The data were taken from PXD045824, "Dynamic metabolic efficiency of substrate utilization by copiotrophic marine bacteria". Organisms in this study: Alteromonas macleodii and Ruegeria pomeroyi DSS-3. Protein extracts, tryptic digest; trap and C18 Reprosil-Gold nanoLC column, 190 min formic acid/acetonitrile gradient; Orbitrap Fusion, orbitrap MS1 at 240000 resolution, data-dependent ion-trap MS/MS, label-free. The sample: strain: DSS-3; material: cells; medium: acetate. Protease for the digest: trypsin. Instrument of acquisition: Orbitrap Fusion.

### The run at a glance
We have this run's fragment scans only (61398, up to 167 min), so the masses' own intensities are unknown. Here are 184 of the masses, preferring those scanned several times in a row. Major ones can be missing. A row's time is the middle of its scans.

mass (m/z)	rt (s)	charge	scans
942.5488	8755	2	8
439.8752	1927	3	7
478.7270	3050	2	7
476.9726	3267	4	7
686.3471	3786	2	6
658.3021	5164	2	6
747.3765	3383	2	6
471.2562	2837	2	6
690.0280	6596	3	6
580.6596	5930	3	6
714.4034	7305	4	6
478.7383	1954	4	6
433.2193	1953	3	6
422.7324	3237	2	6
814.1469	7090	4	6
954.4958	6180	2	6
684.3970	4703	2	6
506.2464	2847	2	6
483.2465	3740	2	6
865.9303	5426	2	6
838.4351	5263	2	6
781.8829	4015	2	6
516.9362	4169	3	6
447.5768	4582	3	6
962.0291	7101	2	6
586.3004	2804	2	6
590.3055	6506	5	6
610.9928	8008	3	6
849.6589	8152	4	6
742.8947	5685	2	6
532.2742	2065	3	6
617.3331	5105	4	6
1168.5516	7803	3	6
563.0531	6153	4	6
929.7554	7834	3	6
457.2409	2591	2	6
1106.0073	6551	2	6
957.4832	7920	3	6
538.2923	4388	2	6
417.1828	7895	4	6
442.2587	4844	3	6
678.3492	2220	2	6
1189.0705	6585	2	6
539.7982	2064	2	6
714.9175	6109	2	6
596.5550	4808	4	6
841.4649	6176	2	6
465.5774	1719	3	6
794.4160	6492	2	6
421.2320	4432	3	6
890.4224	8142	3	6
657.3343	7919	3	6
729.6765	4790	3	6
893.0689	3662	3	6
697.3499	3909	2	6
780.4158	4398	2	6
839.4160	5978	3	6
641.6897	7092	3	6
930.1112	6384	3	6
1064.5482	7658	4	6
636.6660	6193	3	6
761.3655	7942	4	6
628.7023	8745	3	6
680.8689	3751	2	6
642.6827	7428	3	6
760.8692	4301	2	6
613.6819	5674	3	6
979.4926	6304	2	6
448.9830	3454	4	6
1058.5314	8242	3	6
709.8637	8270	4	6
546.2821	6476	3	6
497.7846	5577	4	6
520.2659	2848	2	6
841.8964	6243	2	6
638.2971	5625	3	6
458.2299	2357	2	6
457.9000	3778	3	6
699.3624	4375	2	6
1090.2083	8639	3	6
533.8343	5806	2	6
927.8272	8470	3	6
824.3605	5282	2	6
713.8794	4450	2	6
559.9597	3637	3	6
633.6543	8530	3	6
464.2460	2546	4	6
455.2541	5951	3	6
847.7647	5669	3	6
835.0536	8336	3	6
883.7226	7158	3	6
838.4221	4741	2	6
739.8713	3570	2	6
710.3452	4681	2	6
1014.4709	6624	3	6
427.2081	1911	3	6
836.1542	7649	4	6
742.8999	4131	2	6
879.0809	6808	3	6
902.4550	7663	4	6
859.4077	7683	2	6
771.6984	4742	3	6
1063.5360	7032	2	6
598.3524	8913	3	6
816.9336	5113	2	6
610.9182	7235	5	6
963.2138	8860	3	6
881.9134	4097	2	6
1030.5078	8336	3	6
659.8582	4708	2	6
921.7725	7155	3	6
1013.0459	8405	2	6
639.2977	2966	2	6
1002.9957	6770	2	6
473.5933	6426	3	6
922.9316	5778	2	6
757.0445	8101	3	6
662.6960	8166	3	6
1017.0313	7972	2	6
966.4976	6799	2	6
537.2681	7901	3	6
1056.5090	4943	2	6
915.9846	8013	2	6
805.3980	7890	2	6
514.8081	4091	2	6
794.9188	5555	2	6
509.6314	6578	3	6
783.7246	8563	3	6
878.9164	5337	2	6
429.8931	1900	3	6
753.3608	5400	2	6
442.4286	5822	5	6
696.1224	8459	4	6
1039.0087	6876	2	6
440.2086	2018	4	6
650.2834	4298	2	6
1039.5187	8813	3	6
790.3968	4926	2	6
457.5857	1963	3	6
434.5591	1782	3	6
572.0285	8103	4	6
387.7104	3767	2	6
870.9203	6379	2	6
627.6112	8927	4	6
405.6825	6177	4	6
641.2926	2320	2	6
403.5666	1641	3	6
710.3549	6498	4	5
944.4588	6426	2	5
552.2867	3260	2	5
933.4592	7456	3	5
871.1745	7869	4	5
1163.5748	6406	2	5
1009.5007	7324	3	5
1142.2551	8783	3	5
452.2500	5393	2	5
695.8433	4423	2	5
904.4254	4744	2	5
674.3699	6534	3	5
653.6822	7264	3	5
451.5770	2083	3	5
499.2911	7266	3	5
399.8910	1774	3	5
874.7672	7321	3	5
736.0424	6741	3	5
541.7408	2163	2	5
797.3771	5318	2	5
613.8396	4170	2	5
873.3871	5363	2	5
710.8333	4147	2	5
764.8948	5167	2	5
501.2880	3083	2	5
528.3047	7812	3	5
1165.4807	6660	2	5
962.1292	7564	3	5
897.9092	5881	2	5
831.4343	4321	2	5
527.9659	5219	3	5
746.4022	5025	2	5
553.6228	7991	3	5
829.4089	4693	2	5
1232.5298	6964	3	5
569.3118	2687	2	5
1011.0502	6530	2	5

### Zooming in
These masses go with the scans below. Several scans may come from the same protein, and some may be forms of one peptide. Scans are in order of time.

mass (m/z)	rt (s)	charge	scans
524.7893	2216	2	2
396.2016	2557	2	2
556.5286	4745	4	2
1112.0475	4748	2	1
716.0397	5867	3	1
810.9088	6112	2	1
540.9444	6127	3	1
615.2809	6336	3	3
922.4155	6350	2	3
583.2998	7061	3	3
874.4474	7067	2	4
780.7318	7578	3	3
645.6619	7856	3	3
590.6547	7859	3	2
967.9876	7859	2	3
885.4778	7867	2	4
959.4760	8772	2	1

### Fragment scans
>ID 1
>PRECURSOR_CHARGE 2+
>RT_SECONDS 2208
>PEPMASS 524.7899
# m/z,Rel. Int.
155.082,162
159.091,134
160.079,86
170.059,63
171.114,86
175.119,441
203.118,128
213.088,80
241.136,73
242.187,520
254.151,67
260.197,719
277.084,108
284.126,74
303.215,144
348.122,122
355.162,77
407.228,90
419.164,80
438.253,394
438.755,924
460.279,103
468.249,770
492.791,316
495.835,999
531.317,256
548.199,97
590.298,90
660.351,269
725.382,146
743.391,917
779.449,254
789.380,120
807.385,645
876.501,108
Candidate: LKM(+15.99)EAAELK 99%
Annotated peaks: 242.187 (b2), 260.197 (y2), 348.122 (internal M(+15.99)EA), 419.164 (internal M(+15.99)EAA), 460.279 (y4), 468.249 (y8^2+), 492.791 (parent-CH4SO^2+), 531.317 (y5), 660.351 (b6), 725.382 (b7-CH4SO), 789.380 (b7), 807.385 (y7)

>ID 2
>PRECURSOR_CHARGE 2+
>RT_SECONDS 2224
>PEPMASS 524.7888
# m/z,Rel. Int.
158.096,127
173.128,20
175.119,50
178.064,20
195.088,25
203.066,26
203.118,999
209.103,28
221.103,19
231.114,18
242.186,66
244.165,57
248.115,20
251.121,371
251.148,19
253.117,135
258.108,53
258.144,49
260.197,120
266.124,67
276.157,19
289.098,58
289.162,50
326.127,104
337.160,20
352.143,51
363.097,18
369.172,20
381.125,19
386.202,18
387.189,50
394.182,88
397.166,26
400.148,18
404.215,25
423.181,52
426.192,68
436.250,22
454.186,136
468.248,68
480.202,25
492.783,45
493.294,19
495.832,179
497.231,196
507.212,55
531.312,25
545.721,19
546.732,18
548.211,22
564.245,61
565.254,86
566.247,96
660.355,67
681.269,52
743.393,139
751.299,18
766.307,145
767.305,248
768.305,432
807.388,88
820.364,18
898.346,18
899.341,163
Same precursor as scan 1 and at about the same time. Recurring here: scan 1's b2, y2, y5, y7 and y8^2+.
Candidate: LKM(+15.99)EAAELK 90%
Annotated peaks: 242.186 (b2), 251.121 (b4-NH3^2+), 260.197 (y2), 436.250 (y8-CH4SO^2+), 468.248 (y8^2+), 531.312 (y5), 660.355 (y6), 743.393 (y7-CH4SO), 807.388 (y7)

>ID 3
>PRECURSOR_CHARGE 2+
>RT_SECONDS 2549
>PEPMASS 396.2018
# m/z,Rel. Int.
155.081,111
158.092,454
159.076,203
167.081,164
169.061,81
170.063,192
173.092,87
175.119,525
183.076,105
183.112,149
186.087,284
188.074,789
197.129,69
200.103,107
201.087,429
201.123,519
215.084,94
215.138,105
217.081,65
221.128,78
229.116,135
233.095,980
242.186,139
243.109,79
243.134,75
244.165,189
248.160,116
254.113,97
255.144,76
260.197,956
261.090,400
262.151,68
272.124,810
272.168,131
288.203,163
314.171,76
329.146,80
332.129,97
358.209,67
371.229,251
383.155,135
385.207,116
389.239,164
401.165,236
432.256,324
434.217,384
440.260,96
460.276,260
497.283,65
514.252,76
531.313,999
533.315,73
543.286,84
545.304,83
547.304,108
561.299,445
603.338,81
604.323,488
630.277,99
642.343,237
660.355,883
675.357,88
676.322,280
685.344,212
Against scan 2, the neutral mass is about 257.17 Da lighter. Shared peaks include that scan's y2, y5 and y6.
Candidate: MEAAELK 99%
Annotated peaks: 233.095 (a2), 242.186 (y2-H2O), 254.113 (internal EAA-H2O), 260.197 (y2), 261.090 (b2), 272.124 (internal EAA), 314.171 (internal AEL), 332.129 (b3), 371.229 (y3-H2O), 385.207 (internal AAEL), 389.239 (y3), 401.165 (internal EAAE), 460.276 (y4), 531.313 (y5), 642.343 (y6-H2O), 660.355 (y6)

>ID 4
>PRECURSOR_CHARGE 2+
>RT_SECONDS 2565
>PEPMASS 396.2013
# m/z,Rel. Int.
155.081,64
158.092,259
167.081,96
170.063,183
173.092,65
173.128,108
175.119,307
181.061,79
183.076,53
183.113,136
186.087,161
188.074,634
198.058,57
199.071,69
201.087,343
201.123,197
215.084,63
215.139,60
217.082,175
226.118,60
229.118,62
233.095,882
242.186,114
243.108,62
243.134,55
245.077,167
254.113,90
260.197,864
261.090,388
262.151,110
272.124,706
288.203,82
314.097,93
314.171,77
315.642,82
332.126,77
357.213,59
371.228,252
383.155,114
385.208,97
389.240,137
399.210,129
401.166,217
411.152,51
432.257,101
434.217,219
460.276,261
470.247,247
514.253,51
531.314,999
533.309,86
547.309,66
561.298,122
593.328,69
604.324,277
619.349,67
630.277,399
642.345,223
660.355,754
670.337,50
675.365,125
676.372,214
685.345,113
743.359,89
The same precursor as scan 3 and at about the same time. The peaks in common include scan 3's b2, b3, y2, y3, y4, y5 and y6.
Candidate: MEAAELK 99%
Annotated peaks: 233.095 (a2), 242.186 (y2-H2O), 254.113 (internal EAA-H2O), 260.197 (y2), 261.090 (b2), 272.124 (internal EAA), 314.171 (internal AEL), 332.126 (b3), 371.228 (y3-H2O), 385.208 (internal AAEL), 389.240 (y3), 401.166 (internal EAAE), 460.276 (y4), 531.314 (y5), 642.345 (y6-H2O), 660.355 (y6)
Probable co-eluting peptide: LDESLC(+57.02)AHSR, charge 3, m/z 396.52; its peaks: 175.119 (y1), 229.118 (b2), 262.151 (y2), 399.210 (y3), 470.247 (y4), 630.277 (y5), 743.359 (y6)

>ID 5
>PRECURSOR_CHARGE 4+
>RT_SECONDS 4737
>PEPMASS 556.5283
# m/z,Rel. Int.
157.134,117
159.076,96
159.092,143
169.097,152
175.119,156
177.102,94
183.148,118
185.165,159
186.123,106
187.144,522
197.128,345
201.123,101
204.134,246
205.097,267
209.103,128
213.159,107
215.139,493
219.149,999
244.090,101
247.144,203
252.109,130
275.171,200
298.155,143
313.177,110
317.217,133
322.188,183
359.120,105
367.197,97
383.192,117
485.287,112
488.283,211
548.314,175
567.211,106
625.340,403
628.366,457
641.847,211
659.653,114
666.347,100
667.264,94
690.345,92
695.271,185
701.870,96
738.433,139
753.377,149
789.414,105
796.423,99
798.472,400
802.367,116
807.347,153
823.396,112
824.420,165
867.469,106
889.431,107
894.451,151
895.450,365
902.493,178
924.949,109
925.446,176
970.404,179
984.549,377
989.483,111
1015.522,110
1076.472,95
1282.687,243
Candidate: VFGADDQAHPAVNYLHNVAGK 99%
Annotated peaks: 186.123 (y2-H2O), 204.134 (y2), 219.149 (a2), 247.144 (b2), 275.171 (y3), 313.177 (y6^2+), 359.120 (internal DDQ), 488.283 (y5), 625.340 (y6), 641.847 (y12^2+), 659.653 (y19^3+), 701.870 (y13-NH3^2+), 924.949 (y17^2+), 925.446 (y17^2+ M+1), 1015.522 (y9), 1282.687 (y12)

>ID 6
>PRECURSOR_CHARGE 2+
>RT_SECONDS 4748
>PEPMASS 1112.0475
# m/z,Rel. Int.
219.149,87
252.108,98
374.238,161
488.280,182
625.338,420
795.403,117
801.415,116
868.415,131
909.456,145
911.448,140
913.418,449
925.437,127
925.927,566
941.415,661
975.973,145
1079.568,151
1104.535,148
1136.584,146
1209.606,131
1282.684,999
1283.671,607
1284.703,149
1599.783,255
The same neutral mass as scan 5, at another charge and at about the same time. The peaks in common include that scan's y5, y6 and y12.
Candidate: VFGADDQAHPAVNYLHNVAGK 60%
Annotated peaks: 219.149 (a2), 252.108 (internal HN), 374.238 (y4), 488.280 (y5), 625.338 (y6), 801.415 (y15-NH3^2+), 868.415 (b16^2+), 913.418 (a9), 925.437 (b17^2+), 941.415 (b9), 1282.684 (y12)

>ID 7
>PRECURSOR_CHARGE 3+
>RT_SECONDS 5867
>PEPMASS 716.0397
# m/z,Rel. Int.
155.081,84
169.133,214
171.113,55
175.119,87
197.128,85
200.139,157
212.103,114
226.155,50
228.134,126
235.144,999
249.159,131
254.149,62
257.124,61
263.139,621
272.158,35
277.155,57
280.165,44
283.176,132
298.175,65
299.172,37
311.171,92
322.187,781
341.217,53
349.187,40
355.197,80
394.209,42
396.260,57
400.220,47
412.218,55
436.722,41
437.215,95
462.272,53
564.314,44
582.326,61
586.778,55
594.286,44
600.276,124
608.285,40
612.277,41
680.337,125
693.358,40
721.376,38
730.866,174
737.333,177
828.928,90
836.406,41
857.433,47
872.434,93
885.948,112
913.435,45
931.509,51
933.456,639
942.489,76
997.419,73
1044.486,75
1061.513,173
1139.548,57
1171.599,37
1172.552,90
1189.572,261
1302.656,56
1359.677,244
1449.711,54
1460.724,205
Candidate: VYLGGPVTGIQQPVHYDFR 99%
Annotated peaks: 155.081 (internal GP), 169.133 (internal PV-CO), 171.113 (internal LG), 175.119 (y1), 197.128 (internal PV), 212.103 (internal GGP), 228.134 (internal LGG), 235.144 (a2), 249.159 (internal YL-CO), 254.149 (internal GPV), 257.124 (internal QQ), 263.139 (b2), 272.158 (internal TGI), 277.155 (internal YL), 280.165 (internal PVT-H2O), 298.175 (internal PVT), 299.172 (internal GIQ), 311.171 (internal GGPV), 322.187 (y2), 355.197 (internal GPVT), 400.220 (internal TGIQ), 437.215 (y3), 586.778 (y9-NH3^2+), 600.276 (y4), 612.277 (internal PVHYD), 680.337 (y11^2+), 730.866 (y12^2+), 737.333 (y5), 828.928 (y14^2+), 836.406 (y6), 857.433 (y15^2+), 885.948 (y16^2+), 933.456 (y7), 942.489 (y17^2+), 1044.486 (y8-NH3), 1061.513 (y8), 1172.552 (y9-NH3), 1189.572 (y9), 1302.656 (y10), 1359.677 (y11), 1460.724 (y12)
Probable co-eluting peptide: VIDHEVYGLTSPLLTTSDGK, charge 3, m/z 715.71; its peaks: 594.286 (b5), 608.285 (y6), 693.358 (b6), 721.376 (y7), 913.435 (b8), 931.509 (y9)

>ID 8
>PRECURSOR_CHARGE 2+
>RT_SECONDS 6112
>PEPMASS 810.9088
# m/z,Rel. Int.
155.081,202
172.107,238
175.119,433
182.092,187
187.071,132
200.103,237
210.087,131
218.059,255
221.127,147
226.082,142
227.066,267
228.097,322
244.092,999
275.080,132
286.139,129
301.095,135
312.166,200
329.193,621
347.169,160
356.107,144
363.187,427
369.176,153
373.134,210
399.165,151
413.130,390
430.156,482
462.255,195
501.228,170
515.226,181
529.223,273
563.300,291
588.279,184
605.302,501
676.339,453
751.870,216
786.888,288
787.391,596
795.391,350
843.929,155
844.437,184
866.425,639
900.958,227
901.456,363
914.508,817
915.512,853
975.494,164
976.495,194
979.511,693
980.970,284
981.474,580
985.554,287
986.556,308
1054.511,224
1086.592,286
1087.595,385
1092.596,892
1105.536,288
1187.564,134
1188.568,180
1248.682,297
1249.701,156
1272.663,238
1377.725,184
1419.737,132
Candidate: DQEGVILATMTVTDK 99%
Annotated peaks: 226.082 (b2-H2O), 227.066 (b2-NH3), 244.092 (b2), 286.139 (internal EGV), 356.107 (b3-NH3), 363.187 (y3), 373.134 (b3), 413.130 (b4-NH3), 430.156 (b4), 462.255 (y4), 501.228 (a5), 529.223 (b5), 563.300 (y5), 795.391 (y7), 866.425 (y8), 979.511 (y9), 1092.596 (y10), 1248.682 (y12), 1377.725 (y13)
Probable co-eluting peptide: QAFNATAPVLPGFER, charge 2, m/z 809.42; its peaks: 175.119 (y1), 200.103 (b2), 347.169 (b3), 605.302 (y5), 914.508 (y8), 1086.592 (y10)

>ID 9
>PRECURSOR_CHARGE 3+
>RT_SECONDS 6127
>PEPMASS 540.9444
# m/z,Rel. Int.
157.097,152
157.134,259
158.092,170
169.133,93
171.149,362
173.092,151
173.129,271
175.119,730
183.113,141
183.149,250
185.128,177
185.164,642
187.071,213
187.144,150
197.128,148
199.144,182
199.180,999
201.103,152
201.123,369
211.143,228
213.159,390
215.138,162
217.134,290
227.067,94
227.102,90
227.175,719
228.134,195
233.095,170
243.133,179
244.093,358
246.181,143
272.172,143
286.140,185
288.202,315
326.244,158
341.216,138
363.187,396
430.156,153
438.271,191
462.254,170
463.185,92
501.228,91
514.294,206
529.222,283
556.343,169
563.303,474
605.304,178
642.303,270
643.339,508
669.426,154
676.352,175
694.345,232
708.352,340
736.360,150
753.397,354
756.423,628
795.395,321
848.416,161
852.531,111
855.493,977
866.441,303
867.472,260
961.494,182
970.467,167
The same neutral mass as scan 8, in a different charge state and at about the same time. Shared peaks include scan 8's b2, b4, b5, y3, y4, y5 and y7.
Candidate: DQEGVILATMTVTDK 99%
Annotated peaks: 173.092 (y3-H2O^2+), 227.067 (b2-NH3), 244.093 (b2), 286.140 (internal EGV), 363.187 (y3), 430.156 (b4), 462.254 (y4), 501.228 (a5), 529.222 (b5), 563.303 (y5), 642.303 (b6), 694.345 (y6), 753.397 (y14^2+), 795.395 (y7), 848.416 (y8-H2O), 961.494 (y9-H2O)
Probable co-eluting peptide: LIVLEELPR, charge 2, m/z 541.33; its peaks: 175.119 (y1), 227.175 (b2), 272.172 (y2), 326.244 (b3), 514.294 (y4), 643.339 (y5), 756.423 (y6), 855.493 (y7)

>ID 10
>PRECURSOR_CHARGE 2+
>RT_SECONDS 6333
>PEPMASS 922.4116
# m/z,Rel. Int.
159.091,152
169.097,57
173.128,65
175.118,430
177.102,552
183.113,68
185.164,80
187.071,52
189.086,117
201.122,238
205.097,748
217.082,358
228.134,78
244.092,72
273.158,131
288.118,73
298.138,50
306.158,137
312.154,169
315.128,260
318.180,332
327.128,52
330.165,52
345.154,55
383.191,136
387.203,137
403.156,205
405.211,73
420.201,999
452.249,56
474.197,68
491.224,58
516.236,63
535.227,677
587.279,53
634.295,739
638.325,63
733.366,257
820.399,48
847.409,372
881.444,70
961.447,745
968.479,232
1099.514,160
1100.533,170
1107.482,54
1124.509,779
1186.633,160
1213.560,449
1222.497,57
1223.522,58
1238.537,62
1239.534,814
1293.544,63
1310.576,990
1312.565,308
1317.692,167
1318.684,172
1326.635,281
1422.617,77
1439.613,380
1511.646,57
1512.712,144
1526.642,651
Candidate: GFLSEADYNNVVDNMR 90%
Annotated peaks: 173.128 (internal LS-CO), 175.118 (y1), 177.102 (a2), 183.113 (internal LS-H2O), 187.071 (internal AD), 189.086 (internal SE-CO), 201.122 (internal LS), 205.097 (b2), 217.082 (internal SE), 288.118 (internal SEA), 306.158 (y2), 312.154 (internal LSE-H2O), 318.180 (b3), 330.165 (internal LSE), 387.203 (b4-H2O), 405.211 (b4), 420.201 (y3), 491.224 (internal YNNV), 535.227 (y4), 587.279 (b6-H2O), 634.295 (y5), 733.366 (y6), 847.409 (y7), 961.447 (y8), 1107.482 (y9-NH3), 1124.509 (y9), 1239.534 (y10), 1293.544 (y11-NH3), 1310.576 (y11), 1439.613 (y12), 1526.642 (y13)

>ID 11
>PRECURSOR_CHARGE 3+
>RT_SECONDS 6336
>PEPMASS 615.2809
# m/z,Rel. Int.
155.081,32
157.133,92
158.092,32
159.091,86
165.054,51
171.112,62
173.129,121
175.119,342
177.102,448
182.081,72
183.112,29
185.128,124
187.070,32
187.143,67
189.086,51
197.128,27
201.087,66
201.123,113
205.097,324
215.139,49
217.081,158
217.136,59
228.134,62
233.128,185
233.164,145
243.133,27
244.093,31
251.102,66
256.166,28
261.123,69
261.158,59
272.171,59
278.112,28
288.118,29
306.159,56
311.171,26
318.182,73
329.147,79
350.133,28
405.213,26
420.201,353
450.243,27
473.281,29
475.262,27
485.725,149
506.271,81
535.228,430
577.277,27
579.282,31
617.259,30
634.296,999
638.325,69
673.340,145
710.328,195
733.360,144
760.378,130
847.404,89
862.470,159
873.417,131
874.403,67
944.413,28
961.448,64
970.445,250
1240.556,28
Same neutral mass as scan 10, at another charge and at about the same time. The peaks in common include scan 10's y1, y2, y3, y4, y5, y6, y7 and y8.
Candidate: GFLSEADYNNVVDNMR 99%
Annotated peaks: 158.092 (y1-NH3), 173.129 (internal LS-CO), 175.119 (y1), 177.102 (a2), 183.112 (internal LS-H2O), 187.070 (internal AD), 189.086 (internal SE-CO), 201.087 (internal EA), 201.123 (internal LS), 205.097 (b2), 217.081 (internal SE), 233.164 (internal FL-CO), 261.158 (internal FL), 278.112 (internal YN), 288.118 (internal SEA), 306.159 (y2), 318.182 (b3), 329.147 (internal VDN), 350.133 (internal ADY), 405.213 (b4), 420.201 (y3), 535.228 (y4), 634.296 (y5), 733.360 (y6), 847.404 (y7), 961.448 (y8)

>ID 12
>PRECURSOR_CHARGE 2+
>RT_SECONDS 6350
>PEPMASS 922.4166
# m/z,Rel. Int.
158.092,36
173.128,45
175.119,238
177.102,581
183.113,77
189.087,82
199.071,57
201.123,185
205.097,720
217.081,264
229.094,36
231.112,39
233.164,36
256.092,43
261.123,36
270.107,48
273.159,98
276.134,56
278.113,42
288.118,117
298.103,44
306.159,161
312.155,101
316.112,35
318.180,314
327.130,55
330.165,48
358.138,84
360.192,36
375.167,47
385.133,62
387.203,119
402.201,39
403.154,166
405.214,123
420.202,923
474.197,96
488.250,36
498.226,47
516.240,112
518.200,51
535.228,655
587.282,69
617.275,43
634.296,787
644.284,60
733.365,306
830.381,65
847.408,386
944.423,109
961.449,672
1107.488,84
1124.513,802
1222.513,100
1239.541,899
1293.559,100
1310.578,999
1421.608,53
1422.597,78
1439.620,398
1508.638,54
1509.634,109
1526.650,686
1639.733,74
The same neutral mass as scan 11, at another charge and at about the same time. Recurring here: that scan's y1, y2, y3, y4, y5, y6, y7 and y8.
Candidate: GFLSEADYNNVVDNMR 99%
Annotated peaks: 158.092 (y1-NH3), 173.128 (internal LS-CO), 175.119 (y1), 177.102 (a2), 183.113 (internal LS-H2O), 189.087 (internal SE-CO), 199.071 (internal SE-H2O), 201.123 (internal LS), 205.097 (b2), 217.081 (internal SE), 229.094 (internal NN), 270.107 (internal SEA-H2O), 278.113 (internal YN), 288.118 (internal SEA), 298.103 (internal EAD-H2O), 306.159 (y2), 312.155 (internal LSE-H2O), 316.112 (internal EAD), 318.180 (b3), 330.165 (internal LSE), 387.203 (b4-H2O), 405.214 (b4), 420.202 (y3), 516.240 (b5-H2O), 518.200 (y4-NH3), 535.228 (y4), 587.282 (b6-H2O), 617.275 (y5-NH3), 634.296 (y5), 733.365 (y6), 830.381 (y7-NH3), 847.408 (y7), 944.423 (y8-NH3), 961.449 (y8), 1107.488 (y9-NH3), 1124.513 (y9), 1222.513 (y10-NH3), 1239.541 (y10), 1293.559 (y11-NH3), 1310.578 (y11), 1421.608 (y12-H2O), 1422.597 (y12-NH3), 1439.620 (y12), 1508.638 (y13-H2O), 1509.634 (y13-NH3), 1526.650 (y13), 1639.733 (y14)

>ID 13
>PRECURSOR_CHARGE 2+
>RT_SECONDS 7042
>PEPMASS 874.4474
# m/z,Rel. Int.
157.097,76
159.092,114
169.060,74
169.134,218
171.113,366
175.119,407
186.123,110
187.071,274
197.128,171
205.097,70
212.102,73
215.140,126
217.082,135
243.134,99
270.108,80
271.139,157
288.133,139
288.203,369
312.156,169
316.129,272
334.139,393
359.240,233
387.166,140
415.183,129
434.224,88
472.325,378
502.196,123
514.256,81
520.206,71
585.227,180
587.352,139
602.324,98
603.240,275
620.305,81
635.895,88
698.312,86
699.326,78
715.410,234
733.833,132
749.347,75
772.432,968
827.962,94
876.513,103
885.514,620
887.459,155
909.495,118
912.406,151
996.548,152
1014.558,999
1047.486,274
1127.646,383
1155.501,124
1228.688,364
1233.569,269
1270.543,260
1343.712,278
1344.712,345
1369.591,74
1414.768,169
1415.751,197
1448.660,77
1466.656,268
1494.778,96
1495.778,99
Candidate: EGFADTIELGQDIALR 99%
Annotated peaks: 169.060 (b2-H2O), 171.113 (internal LG), 175.119 (y1), 187.071 (b2), 197.128 (internal TI-H2O), 205.097 (internal GF), 215.140 (internal TI), 217.082 (internal DT), 243.134 (internal IE), 288.203 (y2), 316.129 (b3-H2O), 334.139 (b3), 359.240 (y3), 387.166 (b4-H2O), 472.325 (y4), 502.196 (b5-H2O), 520.206 (b5), 587.352 (y5), 603.240 (b6-H2O), 715.410 (y6), 772.432 (y7), 885.514 (y8), 996.548 (y9-H2O), 1014.558 (y9), 1127.646 (y10), 1228.688 (y11), 1343.712 (y12), 1344.712 (y12 M+1)

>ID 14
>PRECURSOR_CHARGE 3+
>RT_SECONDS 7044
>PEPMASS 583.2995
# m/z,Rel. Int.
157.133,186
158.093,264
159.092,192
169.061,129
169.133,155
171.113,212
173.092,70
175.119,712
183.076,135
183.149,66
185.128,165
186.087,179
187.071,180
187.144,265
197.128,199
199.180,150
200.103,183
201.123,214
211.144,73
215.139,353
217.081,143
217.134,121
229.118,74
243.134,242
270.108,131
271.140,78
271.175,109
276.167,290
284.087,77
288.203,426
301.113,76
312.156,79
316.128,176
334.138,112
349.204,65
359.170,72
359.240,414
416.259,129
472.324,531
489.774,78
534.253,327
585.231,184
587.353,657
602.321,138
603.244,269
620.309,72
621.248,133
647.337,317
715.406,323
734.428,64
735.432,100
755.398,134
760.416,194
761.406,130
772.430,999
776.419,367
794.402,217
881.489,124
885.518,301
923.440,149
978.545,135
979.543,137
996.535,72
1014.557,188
Same neutral mass as scan 13, in a different charge state and at about the same time. Recurring here: scan 13's y2, y3, y4, y5, y6, y7, y8 and y9.
Candidate: EGFADTIELGQDIALR 99%
Annotated peaks: 157.133 (internal IA-CO), 158.093 (y1-NH3), 169.061 (b2-H2O), 171.113 (internal LG), 175.119 (y1), 185.128 (internal IA), 186.087 (internal GQ), 187.071 (b2), 187.144 (internal TI-CO), 197.128 (internal TI-H2O), 201.123 (internal DI-CO), 215.139 (internal TI), 217.081 (internal DT), 229.118 (internal DI), 243.134 (internal IE), 271.175 (y2-NH3), 288.203 (y2), 301.113 (internal GQD), 316.128 (b3-H2O), 334.138 (b3), 349.204 (y6-H2O^2+), 359.240 (y3), 472.324 (y4), 587.353 (y5), 603.244 (b6-H2O), 621.248 (b6), 715.406 (y6), 755.398 (y7-NH3), 772.430 (y7), 885.518 (y8), 1014.557 (y9)

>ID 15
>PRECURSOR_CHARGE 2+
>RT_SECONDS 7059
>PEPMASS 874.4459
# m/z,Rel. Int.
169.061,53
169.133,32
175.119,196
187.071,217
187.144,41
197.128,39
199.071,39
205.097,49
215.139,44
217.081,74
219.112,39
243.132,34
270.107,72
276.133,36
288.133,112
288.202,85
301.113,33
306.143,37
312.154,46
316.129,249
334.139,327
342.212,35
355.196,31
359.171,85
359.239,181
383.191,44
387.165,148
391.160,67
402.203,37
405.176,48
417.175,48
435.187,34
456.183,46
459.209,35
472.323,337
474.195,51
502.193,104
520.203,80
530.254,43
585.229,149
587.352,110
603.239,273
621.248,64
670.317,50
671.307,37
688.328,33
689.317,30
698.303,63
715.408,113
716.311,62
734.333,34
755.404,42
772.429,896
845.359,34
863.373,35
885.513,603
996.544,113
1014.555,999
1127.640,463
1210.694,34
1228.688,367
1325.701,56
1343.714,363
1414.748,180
Same neutral mass as scan 14, at another charge and at about the same time. The peaks in common include that scan's y2, y3, y4, y5, y6, y7, y8 and y9.
Candidate: EGFADTIELGQDIALR 99%
Annotated peaks: 169.061 (b2-H2O), 175.119 (y1), 187.071 (b2), 187.144 (internal TI-CO), 197.128 (internal TI-H2O), 199.071 (internal DT-H2O), 205.097 (internal GF), 215.139 (internal TI), 217.081 (internal DT), 219.112 (internal FA), 243.132 (internal IE), 276.133 (internal GFA), 288.202 (y2), 301.113 (internal GQD), 306.143 (a3), 316.129 (b3-H2O), 334.139 (b3), 342.212 (y3-NH3), 359.239 (y3), 387.165 (b4-H2O), 391.160 (internal GFAD), 405.176 (b4), 435.187 (internal FADT), 459.209 (internal DTIE), 472.323 (y4), 502.193 (b5-H2O), 520.203 (b5), 587.352 (y5), 603.239 (b6-H2O), 621.248 (b6), 715.408 (y6), 734.333 (b7), 755.404 (y7-NH3), 772.429 (y7), 845.359 (b8-H2O), 863.373 (b8), 885.513 (y8), 996.544 (y9-H2O), 1014.555 (y9), 1127.640 (y10), 1228.688 (y11), 1325.701 (y12-H2O), 1343.714 (y12), 1414.748 (y13)

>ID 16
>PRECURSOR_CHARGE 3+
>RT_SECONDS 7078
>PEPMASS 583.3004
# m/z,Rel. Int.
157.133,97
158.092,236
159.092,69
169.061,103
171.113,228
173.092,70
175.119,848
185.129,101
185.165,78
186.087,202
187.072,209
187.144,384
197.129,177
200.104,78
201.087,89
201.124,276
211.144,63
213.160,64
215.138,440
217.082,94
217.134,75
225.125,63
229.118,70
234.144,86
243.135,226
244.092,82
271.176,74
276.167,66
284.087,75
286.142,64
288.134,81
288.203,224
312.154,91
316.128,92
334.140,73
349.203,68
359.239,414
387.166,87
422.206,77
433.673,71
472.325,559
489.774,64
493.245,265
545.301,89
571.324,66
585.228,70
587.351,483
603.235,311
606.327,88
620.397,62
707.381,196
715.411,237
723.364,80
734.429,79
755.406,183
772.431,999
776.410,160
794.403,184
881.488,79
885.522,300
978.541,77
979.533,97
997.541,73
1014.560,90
The same neutral mass as scan 13, in a different charge state. Shared peaks include that scan's y2, y3, y4, y5, y6, y7, y8 and y9.
Candidate: EGFADTIELGQDIALR 99%
Annotated peaks: 157.133 (internal IA-CO), 158.092 (y1-NH3), 169.061 (b2-H2O), 171.113 (internal LG), 175.119 (y1), 185.129 (internal IA), 186.087 (internal GQ), 187.072 (b2), 187.144 (internal TI-CO), 197.129 (internal TI-H2O), 201.124 (internal DI-CO), 215.138 (internal TI), 217.082 (internal DT), 225.125 (internal IE-H2O), 229.118 (internal DI), 243.135 (internal IE), 244.092 (internal QD), 271.176 (y2-NH3), 288.203 (y2), 316.128 (b3-H2O), 334.140 (b3), 349.203 (y6-H2O^2+), 359.239 (y3), 387.166 (b4-H2O), 472.325 (y4), 587.351 (y5), 603.235 (b6-H2O), 715.411 (y6), 755.406 (y7-NH3), 772.431 (y7), 885.522 (y8), 997.541 (y9-NH3), 1014.560 (y9)

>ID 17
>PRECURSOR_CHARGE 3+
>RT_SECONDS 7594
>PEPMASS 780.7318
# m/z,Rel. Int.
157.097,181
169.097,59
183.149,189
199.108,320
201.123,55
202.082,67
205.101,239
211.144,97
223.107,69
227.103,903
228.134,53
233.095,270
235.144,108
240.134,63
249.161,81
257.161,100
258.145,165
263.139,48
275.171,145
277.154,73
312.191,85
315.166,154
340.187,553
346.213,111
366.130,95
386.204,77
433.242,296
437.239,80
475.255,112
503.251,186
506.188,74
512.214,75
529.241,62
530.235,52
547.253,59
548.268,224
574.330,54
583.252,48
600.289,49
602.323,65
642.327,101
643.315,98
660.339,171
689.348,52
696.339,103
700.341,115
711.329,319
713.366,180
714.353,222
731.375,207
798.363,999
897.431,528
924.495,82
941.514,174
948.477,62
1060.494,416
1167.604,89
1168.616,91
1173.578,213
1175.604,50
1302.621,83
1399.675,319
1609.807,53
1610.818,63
Candidate: TMLSNLAPIPELYVSYDSAQK 99%
Annotated peaks: 169.097 (internal AP), 183.149 (internal PI-CO), 199.108 (internal PE-CO), 201.123 (internal LS), 202.082 (internal SN), 205.101 (a2), 211.144 (internal PI), 227.103 (internal PE), 228.134 (internal NL), 233.095 (b2), 235.144 (internal YV-CO), 249.161 (internal LY-CO), 257.161 (y2-H2O), 258.145 (y2-NH3), 263.139 (internal YV), 275.171 (y2), 277.154 (internal LY), 315.166 (internal LSN), 340.187 (internal IPE), 366.130 (internal SYD), 386.204 (internal SNLA), 433.242 (y4), 437.239 (internal PIPE), 503.251 (internal PELY), 529.241 (b5-H2O), 547.253 (b5), 548.268 (y5), 642.327 (b6-H2O), 643.315 (b6-NH3), 660.339 (b6), 689.348 (internal PELYVS), 700.341 (y12^2+), 711.329 (y6), 713.366 (b7-H2O), 714.353 (b7-NH3), 731.375 (b7), 798.363 (y7), 897.431 (y8), 941.514 (b9), 1060.494 (y9), 1167.604 (b11), 1168.616 (b11 M+1), 1173.578 (y10), 1302.621 (y11), 1399.675 (y12), 1609.807 (y14), 1610.818 (y14 M+1)

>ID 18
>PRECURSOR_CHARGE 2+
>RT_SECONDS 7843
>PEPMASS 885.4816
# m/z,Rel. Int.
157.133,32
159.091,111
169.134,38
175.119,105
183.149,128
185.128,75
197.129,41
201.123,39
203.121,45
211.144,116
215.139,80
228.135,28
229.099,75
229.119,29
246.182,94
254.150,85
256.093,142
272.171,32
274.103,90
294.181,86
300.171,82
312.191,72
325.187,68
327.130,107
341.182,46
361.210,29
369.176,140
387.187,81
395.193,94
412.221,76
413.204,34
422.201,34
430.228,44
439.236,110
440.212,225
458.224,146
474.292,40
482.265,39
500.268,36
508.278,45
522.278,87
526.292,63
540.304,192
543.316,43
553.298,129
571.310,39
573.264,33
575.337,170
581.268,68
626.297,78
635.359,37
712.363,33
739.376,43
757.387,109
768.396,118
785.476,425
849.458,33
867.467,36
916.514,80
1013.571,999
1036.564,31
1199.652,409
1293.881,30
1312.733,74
Candidate: LADGTLWPMPITLDVK 99%
Annotated peaks: 157.133 (a2), 159.091 (Imm-W), 183.149 (internal PI-CO), 185.128 (b2), 197.129 (internal TL-H2O), 201.123 (internal LD-CO), 211.144 (internal PI), 215.139 (internal TL), 229.099 (internal PM), 229.119 (internal LD), 246.182 (y2), 256.093 (internal DGT-H2O), 274.103 (internal DGT), 294.181 (internal PIT-H2O), 300.171 (internal LW), 312.191 (internal PIT), 361.210 (y3), 387.187 (internal DGTL), 430.228 (a5), 439.236 (internal PMPI), 440.212 (b5-H2O), 458.224 (b5), 474.292 (y4), 540.304 (internal PITLD), 543.316 (a6), 553.298 (b6-H2O), 571.310 (b6), 575.337 (y5), 739.376 (b7-H2O), 757.387 (b7), 785.476 (y7), 916.514 (y8), 1013.571 (y9), 1199.652 (y10), 1312.733 (y11)

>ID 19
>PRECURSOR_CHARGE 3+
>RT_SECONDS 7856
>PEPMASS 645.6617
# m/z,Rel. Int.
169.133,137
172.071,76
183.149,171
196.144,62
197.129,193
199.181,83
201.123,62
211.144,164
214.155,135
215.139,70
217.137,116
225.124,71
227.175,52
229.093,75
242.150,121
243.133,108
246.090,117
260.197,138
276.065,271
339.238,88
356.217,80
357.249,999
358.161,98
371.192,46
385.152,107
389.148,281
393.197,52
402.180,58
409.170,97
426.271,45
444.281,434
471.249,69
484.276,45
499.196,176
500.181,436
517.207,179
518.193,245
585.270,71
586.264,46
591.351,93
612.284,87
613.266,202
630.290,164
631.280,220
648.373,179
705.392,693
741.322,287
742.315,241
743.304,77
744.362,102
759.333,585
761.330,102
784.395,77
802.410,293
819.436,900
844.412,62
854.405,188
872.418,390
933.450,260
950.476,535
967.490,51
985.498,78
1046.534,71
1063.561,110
Candidate: QIC(+57.02)DLELLMNGGFSPLK 99%
Annotated peaks: 172.071 (internal NG), 183.149 (internal PL-CO), 199.181 (internal LL-CO), 211.144 (internal PL), 214.155 (a2), 215.139 (internal LE-CO), 225.124 (b2-NH3), 227.175 (internal LL), 229.093 (internal NGG), 242.150 (b2), 243.133 (internal LE), 246.090 (internal MN), 260.197 (y2), 276.065 (internal C(+57.02)D), 339.238 (y3-H2O), 356.217 (internal LEL), 357.249 (y3), 358.161 (internal DLE), 385.152 (b3-NH3), 389.148 (internal IC(+57.02)D), 402.180 (b3), 426.271 (y4-H2O), 444.281 (y4), 499.196 (b4-H2O), 500.181 (b4-NH3), 517.207 (b4), 518.193 (internal C(+57.02)DLE), 591.351 (y5), 612.284 (b5-H2O), 613.266 (b5-NH3), 630.290 (b5), 648.373 (y6), 705.392 (y7), 741.322 (b6-H2O), 759.333 (b6), 802.410 (y8-NH3), 819.436 (y8), 854.405 (b7-H2O), 872.418 (b7), 933.450 (y9-NH3), 950.476 (y9), 967.490 (b8-H2O), 985.498 (b8), 1046.534 (y10-NH3), 1063.561 (y10)

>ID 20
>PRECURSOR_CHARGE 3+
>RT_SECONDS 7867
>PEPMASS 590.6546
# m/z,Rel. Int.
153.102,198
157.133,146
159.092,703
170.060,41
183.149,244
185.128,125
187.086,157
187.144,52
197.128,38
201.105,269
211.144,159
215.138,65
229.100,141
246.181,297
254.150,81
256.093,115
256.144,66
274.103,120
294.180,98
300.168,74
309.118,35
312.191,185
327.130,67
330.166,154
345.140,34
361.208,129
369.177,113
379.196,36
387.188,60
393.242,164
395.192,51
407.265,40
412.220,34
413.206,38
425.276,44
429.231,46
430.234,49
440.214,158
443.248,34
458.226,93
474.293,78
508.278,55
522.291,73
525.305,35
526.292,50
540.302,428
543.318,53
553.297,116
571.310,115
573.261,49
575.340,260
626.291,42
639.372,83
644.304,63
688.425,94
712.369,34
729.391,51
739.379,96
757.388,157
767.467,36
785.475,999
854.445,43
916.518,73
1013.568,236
Same neutral mass as scan 18, in a different charge state and at about the same time. Recurring here: scan 18's b7, y2, y3, y4, y5, y7, y8 and y9.
Candidate: LADGTLWPMPITLDVK 99%
Annotated peaks: 157.133 (a2), 159.092 (Imm-W), 183.149 (internal PI-CO), 185.128 (b2), 187.144 (internal TL-CO), 197.128 (internal TL-H2O), 201.105 (internal PM-CO), 211.144 (internal PI), 215.138 (internal TL), 229.100 (internal PM), 246.181 (y2), 256.093 (internal DGT-H2O), 274.103 (internal DGT), 294.180 (internal PIT-H2O), 300.168 (internal LW), 312.191 (internal PIT), 330.166 (internal TLD), 345.140 (internal ADGT), 361.208 (y3), 387.188 (internal DGTL), 393.242 (y7^2+), 425.276 (internal PITL), 440.214 (b5-H2O), 443.248 (internal ITLD), 458.226 (b5), 474.293 (y4), 540.302 (internal PITLD), 553.297 (b6-H2O), 571.310 (b6), 575.340 (y5), 639.372 (internal PITLDV), 688.425 (y6), 729.391 (a7), 739.379 (b7-H2O), 757.388 (b7), 767.467 (y7-H2O), 785.475 (y7), 854.445 (b8), 916.518 (y8), 1013.568 (y9)

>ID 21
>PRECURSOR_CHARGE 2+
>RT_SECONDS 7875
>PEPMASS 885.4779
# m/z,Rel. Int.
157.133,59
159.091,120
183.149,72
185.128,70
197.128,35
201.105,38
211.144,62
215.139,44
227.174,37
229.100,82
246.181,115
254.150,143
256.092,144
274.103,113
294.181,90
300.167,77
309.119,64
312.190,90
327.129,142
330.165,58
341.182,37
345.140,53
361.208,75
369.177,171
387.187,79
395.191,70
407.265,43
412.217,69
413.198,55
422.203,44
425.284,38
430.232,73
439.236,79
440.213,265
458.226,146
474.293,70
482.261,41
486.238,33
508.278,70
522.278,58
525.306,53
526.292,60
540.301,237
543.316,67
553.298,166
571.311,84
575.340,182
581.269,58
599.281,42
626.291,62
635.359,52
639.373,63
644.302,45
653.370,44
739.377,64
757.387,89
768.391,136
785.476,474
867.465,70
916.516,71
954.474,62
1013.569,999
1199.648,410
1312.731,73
Same neutral mass as scan 20, in a different charge state and at about the same time. Recurring here: that scan's b7, y2, y3, y4, y5, y7, y8 and y9.
Candidate: LADGTLWPMPITLDVK 99%
Annotated peaks: 157.133 (a2), 159.091 (Imm-W), 183.149 (internal PI-CO), 185.128 (b2), 197.128 (internal TL-H2O), 201.105 (internal PM-CO), 211.144 (internal PI), 215.139 (internal TL), 229.100 (internal PM), 246.181 (y2), 256.092 (internal DGT-H2O), 274.103 (internal DGT), 294.181 (internal PIT-H2O), 312.190 (internal PIT), 330.165 (internal TLD), 345.140 (internal ADGT), 361.208 (y3), 387.187 (internal DGTL), 430.232 (a5), 439.236 (internal PMPI), 440.213 (b5-H2O), 458.226 (b5), 474.293 (y4), 540.301 (internal PITLD), 543.316 (a6), 553.298 (b6-H2O), 571.311 (b6), 575.340 (y5), 639.373 (internal PITLDV), 653.370 (internal PMPITL), 739.377 (b7-H2O), 757.387 (b7), 785.476 (y7), 916.516 (y8), 1013.569 (y9), 1199.648 (y10), 1312.731 (y11)

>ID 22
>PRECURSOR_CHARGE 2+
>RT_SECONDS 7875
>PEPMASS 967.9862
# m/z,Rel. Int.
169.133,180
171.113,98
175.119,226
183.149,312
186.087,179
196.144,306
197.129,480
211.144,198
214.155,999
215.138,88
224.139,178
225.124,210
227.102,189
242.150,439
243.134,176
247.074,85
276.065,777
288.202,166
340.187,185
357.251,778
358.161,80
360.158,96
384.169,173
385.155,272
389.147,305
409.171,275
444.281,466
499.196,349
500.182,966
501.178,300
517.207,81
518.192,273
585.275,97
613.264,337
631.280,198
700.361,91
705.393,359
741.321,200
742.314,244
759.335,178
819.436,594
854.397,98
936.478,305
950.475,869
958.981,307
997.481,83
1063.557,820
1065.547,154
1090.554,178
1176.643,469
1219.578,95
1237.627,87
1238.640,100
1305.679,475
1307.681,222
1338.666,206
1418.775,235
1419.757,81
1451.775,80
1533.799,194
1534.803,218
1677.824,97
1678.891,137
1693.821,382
Same neutral mass as scan 19, in a different charge state and at about the same time. The peaks in common include that scan's b4, b6, y3, y4, y7, y8, y9 and y10.
Candidate: QIC(+57.02)DLELLMNGGFSPLK 99%
Annotated peaks: 183.149 (internal PL-CO), 211.144 (internal PL), 214.155 (a2), 215.138 (internal LE-CO), 224.139 (b2-H2O), 225.124 (b2-NH3), 242.150 (b2), 243.134 (internal LE), 276.065 (internal C(+57.02)D), 357.251 (y3), 358.161 (internal DLE), 384.169 (b3-H2O), 385.155 (b3-NH3), 389.147 (internal IC(+57.02)D), 444.281 (y4), 499.196 (b4-H2O), 500.182 (b4-NH3), 517.207 (b4), 518.192 (internal C(+57.02)DLE), 613.264 (b5-NH3), 705.393 (y7), 741.321 (b6-H2O), 742.314 (b6-NH3), 759.335 (b6), 819.436 (y8), 854.397 (b7-H2O), 950.475 (y9), 958.981 (parent-H2O^2+), 1063.557 (y10), 1176.643 (y11), 1305.679 (y12), 1418.775 (y13), 1533.799 (y14), 1534.803 (y14 M+1), 1693.821 (y15)

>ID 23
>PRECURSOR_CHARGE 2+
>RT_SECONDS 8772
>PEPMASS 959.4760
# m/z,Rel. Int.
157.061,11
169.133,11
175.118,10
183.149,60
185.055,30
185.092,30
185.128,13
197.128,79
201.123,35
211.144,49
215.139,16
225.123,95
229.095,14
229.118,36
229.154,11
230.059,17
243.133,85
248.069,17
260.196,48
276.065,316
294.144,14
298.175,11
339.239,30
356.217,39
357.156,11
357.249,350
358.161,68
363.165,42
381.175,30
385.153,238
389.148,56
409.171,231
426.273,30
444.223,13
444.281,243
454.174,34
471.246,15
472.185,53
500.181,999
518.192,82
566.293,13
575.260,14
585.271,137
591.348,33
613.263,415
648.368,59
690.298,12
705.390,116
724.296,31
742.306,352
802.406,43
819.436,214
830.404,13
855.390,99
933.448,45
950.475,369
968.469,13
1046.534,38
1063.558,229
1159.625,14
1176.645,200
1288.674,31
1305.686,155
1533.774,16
Compared with scan 22, this peptide measures about 17.02 Da lighter. The peaks in common include scan 22's y3, y4, y7, y8, y9, y10, y11 and y12. Moved by the same mass: that scan's b2 to 225.123, b4 to 500.181, b6 to 742.306.
Candidate: (-17.03)-QIC(+57.02)DLELLMNGGFSPLK 99%
Annotated peaks: 183.149 (internal PL-CO), 185.092 (internal SP), 197.128 (a2), 201.123 (internal DL-CO), 211.144 (internal PL), 215.139 (internal LE-CO), 225.123 (b2), 229.095 (internal NGG), 229.118 (internal DL), 243.133 (internal LE), 248.069 (internal C(+57.02)D-CO), 260.196 (y2), 276.065 (internal C(+57.02)D), 298.175 (internal SPL), 339.239 (y3-H2O), 356.217 (internal LEL), 357.156 (a3), 357.249 (y3), 358.161 (internal DLE), 385.153 (b3), 389.148 (internal IC(+57.02)D), 426.273 (y4-H2O), 444.281 (y4), 471.246 (internal DLEL), 472.185 (a4), 500.181 (b4), 518.192 (internal C(+57.02)DLE), 585.271 (a5), 591.348 (y5), 613.263 (b5), 648.368 (y6), 705.390 (y7), 724.296 (b6-H2O), 742.306 (b6), 802.406 (y8-NH3), 819.436 (y8), 855.390 (b7), 933.448 (y9-NH3), 950.475 (y9), 968.469 (b8), 1046.534 (y10-NH3), 1063.558 (y10), 1159.625 (y11-NH3), 1176.645 (y11), 1305.686 (y12)

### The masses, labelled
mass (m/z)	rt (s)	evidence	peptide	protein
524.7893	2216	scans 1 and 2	LKM(+15.99)EAAELK	sat
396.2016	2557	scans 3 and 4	MEAAELK	sat
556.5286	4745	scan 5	VFGADDQAHPAVNYLHNVAGK	sat
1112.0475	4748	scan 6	VFGADDQAHPAVNYLHNVAGK (uncertain)	sat, if the peptide is right
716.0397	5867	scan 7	VYLGGPVTGIQQPVHYDFR	sat
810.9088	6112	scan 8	DQEGVILATMTVTDK	sat
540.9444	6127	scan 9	DQEGVILATMTVTDK	sat
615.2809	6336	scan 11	GFLSEADYNNVVDNMR	sat
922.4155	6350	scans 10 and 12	GFLSEADYNNVVDNMR	sat
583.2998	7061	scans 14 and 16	EGFADTIELGQDIALR	sat
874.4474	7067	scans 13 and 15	EGFADTIELGQDIALR	sat
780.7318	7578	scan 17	TMLSNLAPIPELYVSYDSAQK	sat
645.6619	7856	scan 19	QIC(+57.02)DLELLMNGGFSPLK	sat
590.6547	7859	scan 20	LADGTLWPMPITLDVK	sat
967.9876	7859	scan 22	QIC(+57.02)DLELLMNGGFSPLK	sat
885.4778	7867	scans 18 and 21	LADGTLWPMPITLDVK	sat
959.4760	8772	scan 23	(-17.03)-QIC(+57.02)DLELLMNGGFSPLK	sat

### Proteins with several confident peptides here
- Scans 1, 2, 3, 4, 5, 7, 8, 9, 10, 11, 12, 13, 14, 15, 16, 17, 18, 19, 20, 21, 22 and 23: 10 peptides of Adenylyl-sulfate kinase (sat, Q5LV02). These scans cover residues 2-31, 39-118 and 130-169 of its 569 residues. Scan 6 may belong here too.